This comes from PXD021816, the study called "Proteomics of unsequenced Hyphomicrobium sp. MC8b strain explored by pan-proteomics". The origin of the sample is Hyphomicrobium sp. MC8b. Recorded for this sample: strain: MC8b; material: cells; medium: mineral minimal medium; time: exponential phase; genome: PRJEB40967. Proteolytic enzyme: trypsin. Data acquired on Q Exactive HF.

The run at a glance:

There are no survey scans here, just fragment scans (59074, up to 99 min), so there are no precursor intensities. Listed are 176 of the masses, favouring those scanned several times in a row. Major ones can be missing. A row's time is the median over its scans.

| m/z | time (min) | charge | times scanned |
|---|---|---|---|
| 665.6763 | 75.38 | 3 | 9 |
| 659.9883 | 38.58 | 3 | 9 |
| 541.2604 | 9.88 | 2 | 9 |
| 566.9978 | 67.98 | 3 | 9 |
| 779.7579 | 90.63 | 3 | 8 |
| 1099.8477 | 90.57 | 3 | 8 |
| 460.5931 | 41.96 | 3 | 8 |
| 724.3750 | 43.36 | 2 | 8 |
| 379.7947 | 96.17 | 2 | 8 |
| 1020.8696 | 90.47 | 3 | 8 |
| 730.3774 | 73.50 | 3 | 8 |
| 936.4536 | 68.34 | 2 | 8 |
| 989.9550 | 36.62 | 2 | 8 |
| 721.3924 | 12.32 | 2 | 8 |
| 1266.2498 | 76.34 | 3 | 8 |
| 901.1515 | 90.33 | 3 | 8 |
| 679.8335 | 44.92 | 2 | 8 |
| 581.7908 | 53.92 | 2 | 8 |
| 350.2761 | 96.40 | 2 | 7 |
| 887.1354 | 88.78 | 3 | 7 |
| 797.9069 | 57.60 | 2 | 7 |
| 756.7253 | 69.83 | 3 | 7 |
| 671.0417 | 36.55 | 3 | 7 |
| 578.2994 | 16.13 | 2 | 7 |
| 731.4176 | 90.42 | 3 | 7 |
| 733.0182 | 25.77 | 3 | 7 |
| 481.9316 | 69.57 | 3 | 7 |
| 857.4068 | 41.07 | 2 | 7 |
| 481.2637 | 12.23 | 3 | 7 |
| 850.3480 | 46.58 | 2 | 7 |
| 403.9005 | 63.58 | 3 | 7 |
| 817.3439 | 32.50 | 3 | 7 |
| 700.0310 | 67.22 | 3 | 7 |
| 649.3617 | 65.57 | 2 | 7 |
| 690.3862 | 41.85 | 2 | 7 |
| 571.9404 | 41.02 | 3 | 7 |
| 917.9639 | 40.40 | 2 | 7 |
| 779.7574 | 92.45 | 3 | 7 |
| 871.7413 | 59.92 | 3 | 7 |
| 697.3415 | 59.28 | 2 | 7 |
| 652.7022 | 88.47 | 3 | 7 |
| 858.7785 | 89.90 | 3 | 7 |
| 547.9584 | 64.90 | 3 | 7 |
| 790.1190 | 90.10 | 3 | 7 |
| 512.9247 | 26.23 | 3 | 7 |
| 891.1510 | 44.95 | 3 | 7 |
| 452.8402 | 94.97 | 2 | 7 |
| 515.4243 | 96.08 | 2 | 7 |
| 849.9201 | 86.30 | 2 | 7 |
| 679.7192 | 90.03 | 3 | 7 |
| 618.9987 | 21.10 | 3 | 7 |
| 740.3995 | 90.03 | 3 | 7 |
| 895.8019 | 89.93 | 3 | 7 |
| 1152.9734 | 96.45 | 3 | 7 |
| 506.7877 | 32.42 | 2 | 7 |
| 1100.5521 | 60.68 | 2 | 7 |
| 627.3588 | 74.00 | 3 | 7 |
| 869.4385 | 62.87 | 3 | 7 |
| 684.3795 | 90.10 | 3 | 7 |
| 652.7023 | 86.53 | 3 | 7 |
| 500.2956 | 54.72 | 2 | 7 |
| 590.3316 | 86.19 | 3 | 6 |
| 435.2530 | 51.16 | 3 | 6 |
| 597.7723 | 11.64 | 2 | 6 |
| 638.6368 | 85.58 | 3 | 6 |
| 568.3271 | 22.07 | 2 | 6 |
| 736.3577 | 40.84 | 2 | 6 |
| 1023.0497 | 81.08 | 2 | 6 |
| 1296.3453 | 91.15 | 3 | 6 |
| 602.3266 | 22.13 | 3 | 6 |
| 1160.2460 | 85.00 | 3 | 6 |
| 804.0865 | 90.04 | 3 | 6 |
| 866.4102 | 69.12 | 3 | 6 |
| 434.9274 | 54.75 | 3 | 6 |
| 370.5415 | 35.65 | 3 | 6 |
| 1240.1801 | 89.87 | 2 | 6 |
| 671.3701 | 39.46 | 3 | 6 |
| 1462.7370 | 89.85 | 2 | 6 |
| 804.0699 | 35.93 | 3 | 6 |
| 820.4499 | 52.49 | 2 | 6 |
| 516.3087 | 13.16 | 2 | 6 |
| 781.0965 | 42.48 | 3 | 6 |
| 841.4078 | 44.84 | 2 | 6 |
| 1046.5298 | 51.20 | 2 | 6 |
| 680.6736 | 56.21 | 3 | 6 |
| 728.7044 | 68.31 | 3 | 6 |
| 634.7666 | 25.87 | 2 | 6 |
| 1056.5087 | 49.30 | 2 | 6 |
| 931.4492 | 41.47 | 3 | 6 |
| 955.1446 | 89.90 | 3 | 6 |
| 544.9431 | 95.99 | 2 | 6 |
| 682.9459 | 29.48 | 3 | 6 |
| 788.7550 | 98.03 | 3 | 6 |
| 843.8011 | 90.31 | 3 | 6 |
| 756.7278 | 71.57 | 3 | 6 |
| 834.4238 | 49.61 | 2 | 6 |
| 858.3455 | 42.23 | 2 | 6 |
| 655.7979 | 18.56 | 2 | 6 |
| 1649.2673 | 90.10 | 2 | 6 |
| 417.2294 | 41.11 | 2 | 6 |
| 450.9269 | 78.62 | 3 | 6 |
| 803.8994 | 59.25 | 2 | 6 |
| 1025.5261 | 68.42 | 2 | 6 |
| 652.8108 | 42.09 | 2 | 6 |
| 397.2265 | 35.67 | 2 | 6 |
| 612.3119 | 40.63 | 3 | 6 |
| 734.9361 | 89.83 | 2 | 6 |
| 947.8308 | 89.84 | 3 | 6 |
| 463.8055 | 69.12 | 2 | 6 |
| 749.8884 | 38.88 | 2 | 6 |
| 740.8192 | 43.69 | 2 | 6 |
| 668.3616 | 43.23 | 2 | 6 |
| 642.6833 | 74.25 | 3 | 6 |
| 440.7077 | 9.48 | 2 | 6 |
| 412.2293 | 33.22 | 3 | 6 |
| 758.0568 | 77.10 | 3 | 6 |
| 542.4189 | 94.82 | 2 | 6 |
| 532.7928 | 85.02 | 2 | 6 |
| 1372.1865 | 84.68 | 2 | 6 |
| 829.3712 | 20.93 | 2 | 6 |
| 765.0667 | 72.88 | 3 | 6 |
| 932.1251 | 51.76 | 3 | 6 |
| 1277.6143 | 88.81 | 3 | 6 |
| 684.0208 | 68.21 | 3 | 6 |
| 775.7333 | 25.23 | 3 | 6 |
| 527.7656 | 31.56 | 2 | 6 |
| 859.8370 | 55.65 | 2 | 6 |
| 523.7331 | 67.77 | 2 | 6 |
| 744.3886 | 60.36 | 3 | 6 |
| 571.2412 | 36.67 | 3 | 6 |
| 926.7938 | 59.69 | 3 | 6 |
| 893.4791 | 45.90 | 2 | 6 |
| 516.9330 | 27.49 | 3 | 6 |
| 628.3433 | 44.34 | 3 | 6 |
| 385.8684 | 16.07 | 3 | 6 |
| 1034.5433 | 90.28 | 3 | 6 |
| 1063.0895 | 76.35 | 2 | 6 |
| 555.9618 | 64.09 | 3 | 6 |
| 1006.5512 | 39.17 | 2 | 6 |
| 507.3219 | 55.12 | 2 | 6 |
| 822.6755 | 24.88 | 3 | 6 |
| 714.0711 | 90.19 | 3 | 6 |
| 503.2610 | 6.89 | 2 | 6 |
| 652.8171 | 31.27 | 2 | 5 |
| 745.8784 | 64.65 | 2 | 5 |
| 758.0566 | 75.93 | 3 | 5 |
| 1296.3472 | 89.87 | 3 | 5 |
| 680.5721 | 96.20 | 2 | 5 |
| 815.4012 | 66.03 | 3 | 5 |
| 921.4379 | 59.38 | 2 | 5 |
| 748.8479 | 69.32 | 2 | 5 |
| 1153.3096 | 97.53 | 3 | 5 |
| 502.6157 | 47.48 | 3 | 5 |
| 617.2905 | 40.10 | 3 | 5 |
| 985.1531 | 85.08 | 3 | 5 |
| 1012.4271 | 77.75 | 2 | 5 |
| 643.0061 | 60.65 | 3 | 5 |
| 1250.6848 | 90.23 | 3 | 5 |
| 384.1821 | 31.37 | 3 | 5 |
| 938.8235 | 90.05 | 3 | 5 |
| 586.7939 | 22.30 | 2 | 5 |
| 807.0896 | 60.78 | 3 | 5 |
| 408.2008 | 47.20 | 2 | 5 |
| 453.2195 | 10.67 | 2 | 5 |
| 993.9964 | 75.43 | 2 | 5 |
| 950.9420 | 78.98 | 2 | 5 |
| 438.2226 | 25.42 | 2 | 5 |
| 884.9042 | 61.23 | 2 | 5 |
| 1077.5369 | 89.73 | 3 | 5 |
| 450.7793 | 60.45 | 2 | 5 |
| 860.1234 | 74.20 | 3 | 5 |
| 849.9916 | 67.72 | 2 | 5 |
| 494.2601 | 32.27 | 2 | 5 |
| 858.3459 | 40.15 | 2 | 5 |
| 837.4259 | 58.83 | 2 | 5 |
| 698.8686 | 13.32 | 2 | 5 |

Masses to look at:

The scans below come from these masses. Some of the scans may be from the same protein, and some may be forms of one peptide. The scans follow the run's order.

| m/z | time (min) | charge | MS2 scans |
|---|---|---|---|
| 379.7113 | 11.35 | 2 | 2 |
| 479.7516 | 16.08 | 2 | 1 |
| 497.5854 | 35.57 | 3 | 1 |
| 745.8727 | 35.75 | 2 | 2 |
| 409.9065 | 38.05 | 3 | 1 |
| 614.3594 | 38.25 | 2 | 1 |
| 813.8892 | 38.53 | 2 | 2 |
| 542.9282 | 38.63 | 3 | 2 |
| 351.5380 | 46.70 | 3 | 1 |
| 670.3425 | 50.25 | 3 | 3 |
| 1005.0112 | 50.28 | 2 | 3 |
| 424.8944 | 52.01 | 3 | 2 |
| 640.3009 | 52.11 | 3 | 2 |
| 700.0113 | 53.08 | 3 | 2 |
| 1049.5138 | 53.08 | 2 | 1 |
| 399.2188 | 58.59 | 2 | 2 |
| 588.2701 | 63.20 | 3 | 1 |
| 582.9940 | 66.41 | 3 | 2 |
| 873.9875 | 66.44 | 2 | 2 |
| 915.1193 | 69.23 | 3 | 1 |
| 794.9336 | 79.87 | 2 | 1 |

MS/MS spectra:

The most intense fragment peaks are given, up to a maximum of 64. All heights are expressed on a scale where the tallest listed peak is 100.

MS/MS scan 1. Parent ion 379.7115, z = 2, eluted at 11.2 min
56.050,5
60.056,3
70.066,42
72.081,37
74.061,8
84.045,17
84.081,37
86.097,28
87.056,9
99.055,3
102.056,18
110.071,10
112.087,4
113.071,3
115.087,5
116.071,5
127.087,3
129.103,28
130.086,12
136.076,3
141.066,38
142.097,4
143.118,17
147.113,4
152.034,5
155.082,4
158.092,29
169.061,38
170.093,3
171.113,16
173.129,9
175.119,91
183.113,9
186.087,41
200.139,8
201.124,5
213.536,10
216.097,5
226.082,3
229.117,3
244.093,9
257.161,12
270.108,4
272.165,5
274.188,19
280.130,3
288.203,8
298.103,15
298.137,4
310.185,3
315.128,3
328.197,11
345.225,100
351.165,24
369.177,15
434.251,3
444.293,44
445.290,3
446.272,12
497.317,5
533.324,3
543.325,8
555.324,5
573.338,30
Peptide call: ANEVAVR
Assignment confidence: 0.80
Runners-up: none
Labelled peaks:
72.081	imm V
84.045	imm E-H2O
87.056	imm N
102.056	imm E
112.087	imm R-NH3
143.118	int. VA-CO
158.092	a2
169.061	b2-NH3
171.113	int. VA
175.119	y1
186.087	b2
201.124	int. EV-CO
216.097	int. NE-CO
226.082	int. NE-H2O
229.117	int. EV
244.093	int. NE
257.161	y2-NH3
274.188	y2
298.103	b3-NH3
315.128	b3
328.197	y3-NH3
345.225	y3
444.293	y4
555.324	y5-H2O
573.338	y5

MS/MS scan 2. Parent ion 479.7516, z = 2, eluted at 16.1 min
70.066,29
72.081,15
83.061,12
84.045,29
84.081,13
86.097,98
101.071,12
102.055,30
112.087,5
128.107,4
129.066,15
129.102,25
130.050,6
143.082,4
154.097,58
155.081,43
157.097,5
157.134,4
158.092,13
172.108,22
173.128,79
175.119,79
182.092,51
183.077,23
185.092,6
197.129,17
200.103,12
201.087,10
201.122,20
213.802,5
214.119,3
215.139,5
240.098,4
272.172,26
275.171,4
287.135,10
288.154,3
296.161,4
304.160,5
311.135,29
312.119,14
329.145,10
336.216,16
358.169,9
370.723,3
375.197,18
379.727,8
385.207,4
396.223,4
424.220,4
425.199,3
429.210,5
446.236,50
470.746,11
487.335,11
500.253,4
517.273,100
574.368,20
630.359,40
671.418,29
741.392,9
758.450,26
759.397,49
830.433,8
Peptide call: QAEIAAAER
Assignment confidence: 0.99
Runners-up: none
Labelled peaks:
84.045	imm E-H2O
86.097	imm L/I
101.071	a1
102.055	imm E
112.087	imm R-NH3
143.082	int. AA
158.092	y1-NH3
172.108	a2
175.119	y1
182.092	b2-H2O
183.077	b2-NH3
200.103	b2
201.087	int. AE
214.119	int. AAA
287.135	y2-NH3
304.160	y2
311.135	b3-H2O
312.119	b3-NH3
329.145	b3
358.169	y3-NH3
375.197	y3
385.207	int. AEIA
424.220	b4-H2O
425.199	b4-NH3
429.210	y4-NH3
446.236	y4
470.746	parent-H2O++
517.273	y5
630.359	y6
741.392	y7-H2O
759.397	y7
830.433	y8

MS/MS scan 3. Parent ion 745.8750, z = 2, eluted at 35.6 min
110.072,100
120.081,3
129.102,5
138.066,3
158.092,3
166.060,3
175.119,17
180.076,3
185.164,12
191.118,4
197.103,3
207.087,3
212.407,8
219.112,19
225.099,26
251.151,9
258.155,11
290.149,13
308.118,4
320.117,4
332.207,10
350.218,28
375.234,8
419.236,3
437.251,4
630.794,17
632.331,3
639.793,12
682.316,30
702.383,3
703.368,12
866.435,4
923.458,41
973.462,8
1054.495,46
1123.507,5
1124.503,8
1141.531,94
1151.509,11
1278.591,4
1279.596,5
Peptide call: VLHSMGYAQELSR
Assignment confidence: 0.99
Runners-up: none
Labelled peaks:
110.072	imm H
158.092	y1-NH3
175.119	y1
185.164	a2
197.103	int. HS-CO
207.087	int. HS-H2O
225.099	int. HS
251.151	int. LH
332.207	b3-H2O
350.218	b3
375.234	y3
419.236	b4-H2O
437.251	b4
630.794	y11-H2O++
632.331	y5
639.793	y11++
703.368	y6
866.435	y7
923.458	y8
1054.495	y9
1123.507	y10-H2O
1124.503	y10-NH3
1141.531	y10
1278.591	y11
1279.596	y11 iso1

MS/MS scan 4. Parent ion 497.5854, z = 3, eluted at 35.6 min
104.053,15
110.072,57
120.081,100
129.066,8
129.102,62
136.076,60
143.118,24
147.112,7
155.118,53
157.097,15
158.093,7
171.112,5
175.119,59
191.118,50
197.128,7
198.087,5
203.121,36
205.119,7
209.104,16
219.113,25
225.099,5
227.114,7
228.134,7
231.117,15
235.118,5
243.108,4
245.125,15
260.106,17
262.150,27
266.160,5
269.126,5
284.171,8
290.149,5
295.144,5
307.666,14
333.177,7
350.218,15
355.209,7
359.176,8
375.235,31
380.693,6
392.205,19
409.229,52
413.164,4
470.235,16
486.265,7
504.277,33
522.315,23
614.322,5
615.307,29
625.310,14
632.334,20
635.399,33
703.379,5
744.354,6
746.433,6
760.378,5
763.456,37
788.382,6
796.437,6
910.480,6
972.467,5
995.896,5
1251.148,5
Same neutral mass as scan 3, at another charge and at about the same time. Recurring here: that scan's b3, y1, y3, y5 and y6.
Peptide call: VLHSMGYAQELSR
Assignment confidence: 0.99
Runners-up: none
Labelled peaks:
104.053	imm M
110.072	imm H
136.076	imm Y
158.093	y1-NH3
175.119	y1
245.125	y2-NH3
262.150	y2
307.666	y5-H2O++
350.218	b3
375.235	y3
486.265	y4-H2O
504.277	y4
614.322	y5-H2O
615.307	b11++
625.310	b6
632.334	y5
703.379	y6
760.378	a7
788.382	b7

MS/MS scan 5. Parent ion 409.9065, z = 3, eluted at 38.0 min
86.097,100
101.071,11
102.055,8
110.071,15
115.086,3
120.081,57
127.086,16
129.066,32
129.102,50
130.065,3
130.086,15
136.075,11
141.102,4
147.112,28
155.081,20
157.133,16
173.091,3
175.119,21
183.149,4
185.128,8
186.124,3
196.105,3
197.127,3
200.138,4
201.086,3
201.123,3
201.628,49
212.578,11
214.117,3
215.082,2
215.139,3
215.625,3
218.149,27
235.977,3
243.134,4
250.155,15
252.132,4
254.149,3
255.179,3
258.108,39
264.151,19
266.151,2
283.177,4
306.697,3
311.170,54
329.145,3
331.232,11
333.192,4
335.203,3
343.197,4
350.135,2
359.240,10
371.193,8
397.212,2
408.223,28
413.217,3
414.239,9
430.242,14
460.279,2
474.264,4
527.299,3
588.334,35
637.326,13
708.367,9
Peptide call: FKGPPIGAEIAK
Assignment confidence: 0.99
Runners-up: none
Labelled peaks:
86.097	imm L/I
102.055	imm E
120.081	imm F
129.102	y1-H2O
130.086	y1-NH3
147.112	y1
200.138	y2-H2O
201.123	y2-NH3
215.625	b4++
218.149	y2
252.132	int. GPP
258.108	int. GAE
264.151	b5++
283.177	int. KGP
331.232	y3
333.192	b3
371.193	int. IGAE
413.217	b4-NH3
430.242	b4
460.279	y4
527.299	b5
588.334	y6

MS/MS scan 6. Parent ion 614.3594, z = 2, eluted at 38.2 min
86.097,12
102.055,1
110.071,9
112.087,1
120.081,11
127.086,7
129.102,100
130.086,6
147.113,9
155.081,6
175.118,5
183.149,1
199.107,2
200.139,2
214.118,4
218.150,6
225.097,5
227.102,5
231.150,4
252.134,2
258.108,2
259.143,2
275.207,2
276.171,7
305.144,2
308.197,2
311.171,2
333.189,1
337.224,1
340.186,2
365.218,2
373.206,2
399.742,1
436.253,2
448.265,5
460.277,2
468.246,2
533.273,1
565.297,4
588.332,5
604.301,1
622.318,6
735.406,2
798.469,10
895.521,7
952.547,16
The same neutral mass as scan 5, at another charge and at about the same time. Recurring here: scan 5's b3, y1, y2, y4 and y6.
Peptide call: FKGPPIGAEIAK
Assignment confidence: 0.99
Runners-up: none
Labelled peaks:
86.097	imm L/I
102.055	imm E
120.081	imm F
129.102	y1-H2O
130.086	y1-NH3
147.113	y1
200.139	y2-H2O
218.150	y2
252.134	int. GPP
258.108	int. GAE
259.143	b2-NH3
276.171	b2
308.197	int. PPI
333.189	b3
365.218	int. GPPI
399.742	y8++
436.253	int. PPIGA
448.265	y9++
460.277	y4
468.246	int. PIGAE
565.297	int. PPIGAE
588.332	y6
798.469	y8
895.521	y9
952.547	y10

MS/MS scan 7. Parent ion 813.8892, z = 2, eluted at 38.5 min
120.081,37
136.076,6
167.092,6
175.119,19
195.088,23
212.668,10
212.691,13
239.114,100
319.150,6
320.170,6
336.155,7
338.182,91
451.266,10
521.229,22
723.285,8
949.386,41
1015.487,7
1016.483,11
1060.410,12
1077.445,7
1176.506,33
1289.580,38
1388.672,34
Peptide call: THVIVQPESDWC[+57.0215]R
Assignment confidence: 0.99
Runners-up: none
Labelled peaks:
175.119	y1
239.114	b2
320.170	b3-H2O
338.182	b3
451.266	b4
521.229	y3
723.285	y5
949.386	y7
1060.410	y8-NH3
1077.445	y8
1176.506	y9
1289.580	y10
1388.672	y11

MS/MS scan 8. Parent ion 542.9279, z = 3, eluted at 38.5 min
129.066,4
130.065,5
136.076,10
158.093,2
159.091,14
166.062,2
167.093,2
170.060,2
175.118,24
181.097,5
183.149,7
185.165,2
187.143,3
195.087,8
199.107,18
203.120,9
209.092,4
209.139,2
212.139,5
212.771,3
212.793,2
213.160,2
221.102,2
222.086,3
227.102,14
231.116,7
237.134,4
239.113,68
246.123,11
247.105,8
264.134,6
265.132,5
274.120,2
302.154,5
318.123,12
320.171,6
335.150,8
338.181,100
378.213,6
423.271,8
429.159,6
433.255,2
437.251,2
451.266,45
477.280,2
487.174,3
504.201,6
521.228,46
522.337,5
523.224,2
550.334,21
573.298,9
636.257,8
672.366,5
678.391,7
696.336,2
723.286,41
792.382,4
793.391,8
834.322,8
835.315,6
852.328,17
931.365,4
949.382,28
The same neutral mass as scan 7, at another charge and at about the same time. Recurring here: that scan's b2, b3, b4, y1, y3, y5 and y7.
Peptide call: THVIVQPESDWC[+57.0215]R
Assignment confidence: 0.99
Runners-up: none
Labelled peaks:
158.093	y1-NH3
159.091	imm W
175.118	y1
185.165	int. VI-CO
199.107	int. PE-CO
209.092	int. PE-H2O
209.139	int. HV-CO
213.160	int. VI
221.102	b2-H2O
227.102	int. PE
237.134	int. HV
239.113	b2
318.123	y2-NH3
320.171	b3-H2O
335.150	y2
338.181	b3
423.271	a4
429.159	int. PESD
433.255	b4-H2O
451.266	b4
504.201	y3-NH3
521.228	y3
522.337	a5
550.334	b5
636.257	y4
678.391	b6
723.286	y5
834.322	y6-H2O
852.328	y6
931.365	y7-H2O
949.382	y7

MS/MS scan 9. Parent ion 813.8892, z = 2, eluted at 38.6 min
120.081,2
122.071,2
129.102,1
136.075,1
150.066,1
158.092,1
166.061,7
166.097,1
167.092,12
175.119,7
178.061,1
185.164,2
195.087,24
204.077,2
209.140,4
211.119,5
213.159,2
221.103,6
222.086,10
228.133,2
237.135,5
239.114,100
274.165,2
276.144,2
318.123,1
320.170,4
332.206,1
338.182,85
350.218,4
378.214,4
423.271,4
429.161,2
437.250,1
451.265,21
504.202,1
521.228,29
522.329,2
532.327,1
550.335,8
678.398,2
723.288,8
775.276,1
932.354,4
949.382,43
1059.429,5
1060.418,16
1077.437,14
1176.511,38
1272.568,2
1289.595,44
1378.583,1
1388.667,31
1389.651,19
Same precursor as scan 7 and at about the same time. Recurring here: that scan's y1, y3, y5, y7, y8, y9, y10 and y11.
Peptide call: THVIVQPESDWC[+57.0215]R
Assignment confidence: 0.99
Runners-up: none
Labelled peaks:
158.092	y1-NH3
175.119	y1
185.164	int. VI-CO
209.140	int. HV-CO
211.119	a2
213.159	int. VI
221.103	b2-H2O
228.133	int. VQ
237.135	int. HV
239.114	b2
318.123	y2-NH3
320.170	b3-H2O
338.182	b3
350.218	int. HVI
423.271	a4
429.161	int. PESD
451.265	b4
504.202	y3-NH3
521.228	y3
532.327	b5-H2O
550.335	b5
678.398	b6
723.288	y5
775.276	int. PESDWC[+57.0215]
932.354	y7-NH3
949.382	y7
1059.429	y8-H2O
1060.418	y8-NH3
1077.437	y8
1176.511	y9
1272.568	y10-NH3
1289.595	y10
1388.667	y11

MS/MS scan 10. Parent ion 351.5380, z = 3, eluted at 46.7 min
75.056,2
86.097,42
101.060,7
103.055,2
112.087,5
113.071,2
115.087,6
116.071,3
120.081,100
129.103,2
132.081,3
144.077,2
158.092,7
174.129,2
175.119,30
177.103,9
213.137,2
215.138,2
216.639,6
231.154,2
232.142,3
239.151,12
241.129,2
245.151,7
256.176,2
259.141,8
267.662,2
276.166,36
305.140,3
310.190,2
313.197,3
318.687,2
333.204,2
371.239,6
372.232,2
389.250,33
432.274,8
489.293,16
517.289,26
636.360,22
Peptide call: VRGFGFLTR
Assignment confidence: 0.99
Runners-up: none
Labelled peaks:
86.097	imm L/I
112.087	imm R-NH3
120.081	b2-NH3++
158.092	y1-NH3
175.119	y1
215.138	int. LT
239.151	b2-NH3
256.176	b2
259.141	y2-NH3
276.166	y2
313.197	b3
371.239	y3-H2O
389.250	y3
489.293	a5
517.289	b5

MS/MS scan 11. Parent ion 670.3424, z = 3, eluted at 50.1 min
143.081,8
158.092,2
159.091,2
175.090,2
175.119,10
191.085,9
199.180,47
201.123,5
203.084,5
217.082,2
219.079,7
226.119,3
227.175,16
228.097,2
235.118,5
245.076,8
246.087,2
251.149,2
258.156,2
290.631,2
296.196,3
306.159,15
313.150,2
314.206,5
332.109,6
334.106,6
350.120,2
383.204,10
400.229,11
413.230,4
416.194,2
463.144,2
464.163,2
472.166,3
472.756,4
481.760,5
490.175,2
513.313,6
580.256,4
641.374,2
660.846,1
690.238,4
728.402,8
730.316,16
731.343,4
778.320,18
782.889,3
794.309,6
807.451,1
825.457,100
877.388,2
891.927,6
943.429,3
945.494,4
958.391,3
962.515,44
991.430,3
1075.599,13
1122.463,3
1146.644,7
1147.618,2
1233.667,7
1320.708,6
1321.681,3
Peptide call: ILSMDESSAIHPSQLPQR
Assignment confidence: 0.99
Runners-up: none
Labelled peaks:
158.092	y1-NH3
175.119	y1
199.180	a2
201.123	int. LS
217.082	int. ES
226.119	int. PQ
227.175	b2
235.118	int. HP
245.076	int. DE
251.149	int. IH
296.196	b3-H2O
313.150	int. PSQ
314.206	b3
332.109	int. DES
334.106	int. SMD
383.204	y3-NH3
400.229	y3
413.230	y7++
472.756	y8-H2O++
481.760	y8++
513.313	y4
641.374	y5
728.402	y6
782.889	y14++
807.451	y7-H2O
825.457	y7
891.927	y16++
945.494	y8-NH3
962.515	y8
1075.599	y9
1146.644	y10
1233.667	y11
1320.708	y12
Likely interfering peptide: M[+15.9949]AMNVPMEDMR [z=2] - b2 219.079, y2 306.159, b3 350.120, b4 464.163, y6 778.320, y7 877.388, y8 991.430

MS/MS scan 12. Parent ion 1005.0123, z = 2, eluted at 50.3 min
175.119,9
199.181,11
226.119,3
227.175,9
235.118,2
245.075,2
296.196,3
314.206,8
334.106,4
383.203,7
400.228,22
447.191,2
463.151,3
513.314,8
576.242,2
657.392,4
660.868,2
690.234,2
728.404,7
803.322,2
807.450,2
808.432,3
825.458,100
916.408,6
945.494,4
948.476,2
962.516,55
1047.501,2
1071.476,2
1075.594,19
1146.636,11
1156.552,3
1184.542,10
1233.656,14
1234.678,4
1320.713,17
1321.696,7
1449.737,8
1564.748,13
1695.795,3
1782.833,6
Same neutral mass as scan 11, in a different charge state and at about the same time. Recurring here: that scan's y4, y6, y7, y8, y9, y10, y11 and y12.
Peptide call: ILSMDESSAIHPSQLPQR
Assignment confidence: 0.99
Runners-up: none
Labelled peaks:
175.119	y1
199.181	a2
226.119	int. PQ
227.175	b2
235.118	int. HP
245.075	int. DE
296.196	b3-H2O
314.206	b3
334.106	int. SMD
383.203	y3-NH3
400.228	y3
447.191	int. LSMD
463.151	int. SMDE
513.314	y4
660.868	y12++
728.404	y6
807.450	y7-H2O
808.432	y7-NH3
825.458	y7
916.408	b9-H2O
945.494	y8-NH3
948.476	y17++
962.516	y8
1047.501	b10
1075.594	y9
1146.636	y10
1184.542	b11
1233.656	y11
1320.713	y12
1449.737	y13
1564.748	y14
1695.795	y15
1782.833	y16

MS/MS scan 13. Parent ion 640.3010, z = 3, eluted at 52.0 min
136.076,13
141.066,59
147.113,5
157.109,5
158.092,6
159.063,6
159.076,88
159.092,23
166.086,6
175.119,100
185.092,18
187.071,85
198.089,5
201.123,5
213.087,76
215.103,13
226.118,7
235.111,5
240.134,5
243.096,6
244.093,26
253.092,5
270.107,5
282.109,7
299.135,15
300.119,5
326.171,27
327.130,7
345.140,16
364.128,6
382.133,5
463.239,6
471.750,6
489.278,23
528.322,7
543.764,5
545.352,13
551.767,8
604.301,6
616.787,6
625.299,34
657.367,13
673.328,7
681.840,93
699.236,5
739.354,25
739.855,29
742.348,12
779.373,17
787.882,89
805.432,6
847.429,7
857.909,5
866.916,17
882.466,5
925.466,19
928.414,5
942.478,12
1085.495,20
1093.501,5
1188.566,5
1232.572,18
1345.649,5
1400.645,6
Peptide call: GEGTPDIFC[+57.0215]HMETLRR
Assignment confidence: 0.99
Runners-up: none
Labelled peaks:
157.109	y1-H2O
158.092	y1-NH3
159.076	a2
175.119	y1
185.092	int. PD-CO
187.071	b2
213.087	int. PD
244.093	b3
326.171	int. PDI
327.130	b4-H2O
345.140	b4
463.239	y7-NH3++
471.750	y7++
528.322	y4-NH3
545.352	y4
551.767	y8++
616.787	y9-NH3++
625.299	y9++
657.367	y5-NH3
673.328	y10-NH3++
681.840	y10++
739.354	y11++
739.855	y11++ iso1
779.373	y12-NH3++
787.882	y12++
805.432	y6
857.909	y14-H2O++
866.916	y14++
925.466	y7-NH3
1085.495	y8-NH3
1232.572	y9-NH3
1345.649	y10-NH3

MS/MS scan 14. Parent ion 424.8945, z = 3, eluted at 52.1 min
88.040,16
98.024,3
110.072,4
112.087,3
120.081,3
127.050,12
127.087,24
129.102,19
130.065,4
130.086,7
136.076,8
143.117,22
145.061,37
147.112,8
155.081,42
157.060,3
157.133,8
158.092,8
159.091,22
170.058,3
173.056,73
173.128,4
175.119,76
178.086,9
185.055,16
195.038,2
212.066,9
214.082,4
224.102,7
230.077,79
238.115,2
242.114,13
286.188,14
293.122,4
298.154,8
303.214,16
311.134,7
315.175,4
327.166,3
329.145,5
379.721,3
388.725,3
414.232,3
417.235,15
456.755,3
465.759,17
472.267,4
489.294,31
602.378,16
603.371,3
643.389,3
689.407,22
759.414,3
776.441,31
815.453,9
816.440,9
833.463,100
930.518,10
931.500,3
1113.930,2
Peptide call: no reliable match

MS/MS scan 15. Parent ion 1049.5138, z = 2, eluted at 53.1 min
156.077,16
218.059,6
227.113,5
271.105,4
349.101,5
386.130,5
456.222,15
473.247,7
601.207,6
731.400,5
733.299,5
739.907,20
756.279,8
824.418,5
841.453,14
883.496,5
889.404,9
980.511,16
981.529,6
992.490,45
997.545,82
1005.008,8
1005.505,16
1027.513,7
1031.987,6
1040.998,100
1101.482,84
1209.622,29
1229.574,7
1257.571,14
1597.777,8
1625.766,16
Peptide call: GC[+57.0215]MAAELRPDGVPTGLPSRN
Assignment confidence: 0.90
Runners-up: none
Labelled peaks:
218.059	b2
349.101	b3
456.222	y4-NH3
473.247	y4
731.400	y14-NH3++
733.299	b7
739.907	y14++
841.453	y8
889.404	b8
980.511	y10-NH3
997.545	y10
1040.998	parent-NH3++
1101.482	b10
1209.622	y12
1229.574	a12
1257.571	b12
1597.777	a16
1625.766	b16

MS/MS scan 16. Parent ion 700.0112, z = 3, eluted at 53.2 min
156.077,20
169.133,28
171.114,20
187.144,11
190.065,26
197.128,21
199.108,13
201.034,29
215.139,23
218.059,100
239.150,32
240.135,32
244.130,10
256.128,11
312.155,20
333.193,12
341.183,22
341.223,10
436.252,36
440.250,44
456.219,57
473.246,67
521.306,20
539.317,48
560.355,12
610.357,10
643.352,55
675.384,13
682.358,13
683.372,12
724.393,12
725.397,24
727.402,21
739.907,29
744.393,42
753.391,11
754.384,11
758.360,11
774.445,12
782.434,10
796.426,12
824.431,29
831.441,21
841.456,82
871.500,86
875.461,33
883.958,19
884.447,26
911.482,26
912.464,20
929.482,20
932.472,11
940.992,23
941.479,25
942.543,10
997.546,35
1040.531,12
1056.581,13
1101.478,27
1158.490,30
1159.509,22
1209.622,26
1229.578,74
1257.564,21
Same neutral mass as scan 15, in a different charge state and at about the same time. Recurring here: that scan's b2, b10, b12, y4, y8, y10, y12 and y14++.
Peptide call: GC[+57.0215]MAAELRPDGVPTGLPSRN
Assignment confidence: 0.99
Runners-up: none
Labelled peaks:
169.133	int. VP-CO
171.114	int. GL
190.065	a2
197.128	int. VP
199.108	int. PT
218.059	b2
256.128	int. PTG
456.219	y4-NH3
473.246	y4
643.352	y6
683.372	y13++
739.907	y14++
744.393	y7
824.431	y8-NH3
831.441	y16-NH3++
841.456	y8
875.461	y17++
932.472	y18-NH3++
940.992	y18++
997.546	y10
1101.478	b10
1158.490	b11
1209.622	y12
1229.578	a12
1257.564	b12

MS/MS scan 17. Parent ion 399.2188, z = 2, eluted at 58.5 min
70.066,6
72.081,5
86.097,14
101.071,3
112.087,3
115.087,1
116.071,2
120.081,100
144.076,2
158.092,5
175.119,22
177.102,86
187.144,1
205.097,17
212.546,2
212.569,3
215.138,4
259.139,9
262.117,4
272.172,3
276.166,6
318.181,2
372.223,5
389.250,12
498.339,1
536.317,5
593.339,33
Against scan 10, the neutral mass is about 255.17 Da lighter. Recurring here: that scan's y1, y2 and y3. Moved by the same mass: that scan's b5 to 262.117 (b3 here).
Peptide call: GFGFLTR
Assignment confidence: 0.99
Runners-up: none
Labelled peaks:
86.097	imm L/I
112.087	imm R-NH3
120.081	imm F
158.092	y1-NH3
175.119	y1
177.102	a2
187.144	int. LT-CO
205.097	b2
215.138	int. LT
259.139	y2-NH3
262.117	b3
276.166	y2
318.181	int. GFL
372.223	y3-NH3
389.250	y3
536.317	y4
593.339	y5

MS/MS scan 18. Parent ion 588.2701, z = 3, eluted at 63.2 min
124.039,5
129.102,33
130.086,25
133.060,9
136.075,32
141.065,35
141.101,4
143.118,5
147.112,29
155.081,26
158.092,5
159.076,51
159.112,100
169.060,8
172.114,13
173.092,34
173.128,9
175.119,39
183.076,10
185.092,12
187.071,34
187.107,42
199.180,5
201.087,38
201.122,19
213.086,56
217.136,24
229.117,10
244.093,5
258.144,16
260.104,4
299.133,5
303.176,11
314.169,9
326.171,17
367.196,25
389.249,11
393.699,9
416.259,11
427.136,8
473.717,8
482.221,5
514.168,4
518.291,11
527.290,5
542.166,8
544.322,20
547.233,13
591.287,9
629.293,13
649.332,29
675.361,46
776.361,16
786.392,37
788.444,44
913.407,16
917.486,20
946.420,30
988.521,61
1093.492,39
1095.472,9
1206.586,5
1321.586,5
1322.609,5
Relative to scan 13, this peptide measures about 156.09 Da lighter. Shared peaks include that scan's b2, b3 and y1. Shifted by that mass, divided by the ion's charge: that scan's y4 to 389.249 (y3 here), y6 to 649.332 (y5 here), y7++ to 393.699 (y6++ here), y8++ to 473.717 (y7++ here).
Peptide call: GEGTPDIFC[+57.0215]HMETLR
Assignment confidence: 0.99
Runners-up: none
Labelled peaks:
158.092	y1-NH3
159.076	a2
169.060	b2-H2O
175.119	y1
187.071	b2
244.093	b3
326.171	int. PDI
389.249	y3
393.699	y6++
473.717	y7++
518.291	y4
649.332	y5
786.392	y6
946.420	y7
1093.492	y8

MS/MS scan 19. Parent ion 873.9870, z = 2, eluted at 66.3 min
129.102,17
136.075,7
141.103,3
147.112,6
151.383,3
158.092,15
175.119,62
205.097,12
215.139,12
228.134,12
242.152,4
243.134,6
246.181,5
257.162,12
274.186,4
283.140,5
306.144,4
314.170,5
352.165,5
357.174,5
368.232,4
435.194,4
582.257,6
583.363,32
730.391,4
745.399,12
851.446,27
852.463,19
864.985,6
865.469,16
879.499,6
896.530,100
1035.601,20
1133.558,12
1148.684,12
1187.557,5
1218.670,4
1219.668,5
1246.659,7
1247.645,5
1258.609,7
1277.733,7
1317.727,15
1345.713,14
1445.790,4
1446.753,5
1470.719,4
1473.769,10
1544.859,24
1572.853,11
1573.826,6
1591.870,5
Peptide call: FGFTELRPGQIVQVR
Assignment confidence: 0.99
Runners-up: none
Labelled peaks:
158.092	y1-NH3
175.119	y1
205.097	b2
215.139	int. EL-CO
228.134	int. VQ
242.152	int. QI
243.134	int. EL
257.162	y2-NH3
274.186	y2
283.140	int. PGQ
306.144	int. GFT
352.165	b3
582.257	b5
583.363	y10++
851.446	b7
864.985	parent-H2O++
865.469	parent-NH3++
879.499	y8-NH3
896.530	y8
1035.601	y9-NH3
1133.558	b10
1148.684	y10-NH3
1218.670	a11
1219.668	a11 iso1
1246.659	b11
1277.733	y11-NH3
1317.727	a12
1345.713	b12
1445.790	a13
1473.769	b13
1544.859	a14
1572.853	b14

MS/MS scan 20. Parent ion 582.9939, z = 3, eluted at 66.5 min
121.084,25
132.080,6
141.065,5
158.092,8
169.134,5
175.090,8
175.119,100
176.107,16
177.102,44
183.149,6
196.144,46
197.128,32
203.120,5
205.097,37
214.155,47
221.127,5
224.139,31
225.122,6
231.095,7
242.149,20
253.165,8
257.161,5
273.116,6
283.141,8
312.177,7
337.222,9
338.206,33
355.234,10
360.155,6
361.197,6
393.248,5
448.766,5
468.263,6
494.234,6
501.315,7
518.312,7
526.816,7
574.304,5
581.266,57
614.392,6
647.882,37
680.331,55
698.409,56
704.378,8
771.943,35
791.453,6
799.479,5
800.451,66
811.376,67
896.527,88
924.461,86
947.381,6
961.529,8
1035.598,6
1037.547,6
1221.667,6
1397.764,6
Same neutral mass as scan 19, at another charge and at about the same time. Shared peaks include that scan's b2, y1 and y8.
Peptide call: FGFTELRPGQIVQVR
Assignment confidence: 0.99
Runners-up: none
Labelled peaks:
158.092	y1-NH3
175.119	y1
177.102	a2
205.097	b2
214.155	int. QI-CO
242.149	int. QI
257.161	y2-NH3
283.141	int. PGQ
448.766	y8++
501.315	y4
518.312	y9-NH3++
526.816	y9++
614.392	y5
647.882	y11++
698.409	y12++
771.943	y13++
791.453	y14-H2O++
799.479	y7
800.451	y14++
896.527	y8
1035.598	y9-NH3

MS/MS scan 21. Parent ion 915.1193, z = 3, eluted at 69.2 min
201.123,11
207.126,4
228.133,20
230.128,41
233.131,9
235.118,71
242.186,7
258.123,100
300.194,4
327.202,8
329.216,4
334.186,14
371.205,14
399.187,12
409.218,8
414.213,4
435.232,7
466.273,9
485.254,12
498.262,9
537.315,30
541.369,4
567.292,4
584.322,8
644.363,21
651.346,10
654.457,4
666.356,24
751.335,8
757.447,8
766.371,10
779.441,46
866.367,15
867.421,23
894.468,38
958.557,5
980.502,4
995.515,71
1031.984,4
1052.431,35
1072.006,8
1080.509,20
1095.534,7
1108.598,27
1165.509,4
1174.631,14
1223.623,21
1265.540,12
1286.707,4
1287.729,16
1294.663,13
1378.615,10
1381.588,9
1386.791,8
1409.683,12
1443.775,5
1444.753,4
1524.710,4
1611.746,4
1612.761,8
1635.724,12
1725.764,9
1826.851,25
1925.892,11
Peptide call: unknown

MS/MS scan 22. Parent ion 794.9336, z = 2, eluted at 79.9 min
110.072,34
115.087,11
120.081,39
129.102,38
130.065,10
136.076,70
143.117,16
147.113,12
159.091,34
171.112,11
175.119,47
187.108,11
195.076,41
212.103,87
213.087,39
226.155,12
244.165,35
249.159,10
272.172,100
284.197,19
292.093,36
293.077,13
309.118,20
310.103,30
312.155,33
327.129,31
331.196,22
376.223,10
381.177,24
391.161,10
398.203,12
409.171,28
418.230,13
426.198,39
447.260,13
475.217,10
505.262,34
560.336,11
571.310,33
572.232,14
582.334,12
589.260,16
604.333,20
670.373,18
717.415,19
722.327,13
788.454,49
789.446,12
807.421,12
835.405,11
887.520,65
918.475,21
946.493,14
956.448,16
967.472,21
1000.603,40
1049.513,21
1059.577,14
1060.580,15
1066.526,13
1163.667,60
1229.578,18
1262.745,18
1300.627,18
Peptide call: not identified

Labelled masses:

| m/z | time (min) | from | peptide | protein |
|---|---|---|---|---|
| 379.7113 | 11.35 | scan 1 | ANEVAVR (uncertain) | - |
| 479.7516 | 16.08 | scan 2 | QAEIAAAER | Amino acid transporter (A0A1I7NQ30) |
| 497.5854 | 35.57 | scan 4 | VLHSMGYAQELSR | Amino acid transporter (A0A1I7NQ30) |
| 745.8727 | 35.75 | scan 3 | VLHSMGYAQELSR | Amino acid transporter (A0A1I7NQ30) |
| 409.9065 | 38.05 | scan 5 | FKGPPIGAEIAK | Amino acid transporter (A0A1I7NQ30) |
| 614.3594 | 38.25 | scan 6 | FKGPPIGAEIAK | Amino acid transporter (A0A1I7NQ30) |
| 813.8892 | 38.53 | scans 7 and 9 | THVIVQPESDWC[+57.0215]R | Cold-shock DNA-binding protein family (A0A1I7NVV9) |
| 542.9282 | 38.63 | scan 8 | THVIVQPESDWC[+57.0215]R | Cold-shock DNA-binding protein family (A0A1I7NVV9) |
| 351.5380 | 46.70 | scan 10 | VRGFGFLTR | Cold-shock DNA-binding protein family (A0A1I7NVV9) |
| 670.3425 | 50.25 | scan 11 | ILSMDESSAIHPSQLPQR | Cold-shock DNA-binding protein family (A0A1I7NVV9) |
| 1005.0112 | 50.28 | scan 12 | ILSMDESSAIHPSQLPQR | Cold-shock DNA-binding protein family (A0A1I7NVV9) |
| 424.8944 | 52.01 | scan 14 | not assigned | - |
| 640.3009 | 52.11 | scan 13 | GEGTPDIFC[+57.0215]HMETLRR | Cold-shock DNA-binding protein family (A0A1I7NVV9) |
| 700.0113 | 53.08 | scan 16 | GC[+57.0215]MAAELRPDGVPTGLPSRN | Cold-shock DNA-binding protein family (A0A1I7NVV9) |
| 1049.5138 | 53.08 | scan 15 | GC[+57.0215]MAAELRPDGVPTGLPSRN | Cold-shock DNA-binding protein family (A0A1I7NVV9) |
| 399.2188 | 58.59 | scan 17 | GFGFLTR | Cold-shock DNA-binding protein family (A0A1I7NVV9) |
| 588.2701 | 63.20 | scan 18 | GEGTPDIFC[+57.0215]HMETLR | Cold-shock DNA-binding protein family (A0A1I7NVV9) |
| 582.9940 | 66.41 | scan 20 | FGFTELRPGQIVQVR | Cold-shock DNA-binding protein family (A0A1I7NVV9) |
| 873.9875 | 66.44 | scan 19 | FGFTELRPGQIVQVR | Cold-shock DNA-binding protein family (A0A1I7NVV9) |
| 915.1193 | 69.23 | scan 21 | not assigned | - |
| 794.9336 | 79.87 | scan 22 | not assigned | - |

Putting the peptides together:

- Scans 2, 3, 4, 5 and 6: 3 peptides of Amino acid transporter (SAMN04488557_2707, A0A1I7NQ30, Hyphomicrobium facile). These scans cover residues 9-21, 501-512 and 514-522 of its 528 residues.
- Scans 7, 8, 9, 10, 11, 12, 13, 15, 16, 17, 18, 19 and 20: 8 peptides of Cold-shock DNA-binding protein family (SAMN04488557_3855, A0A1I7NVV9, Hyphomicrobium facile). These scans cover residues 95-125, 134-173 and 180-199 of its 199 residues.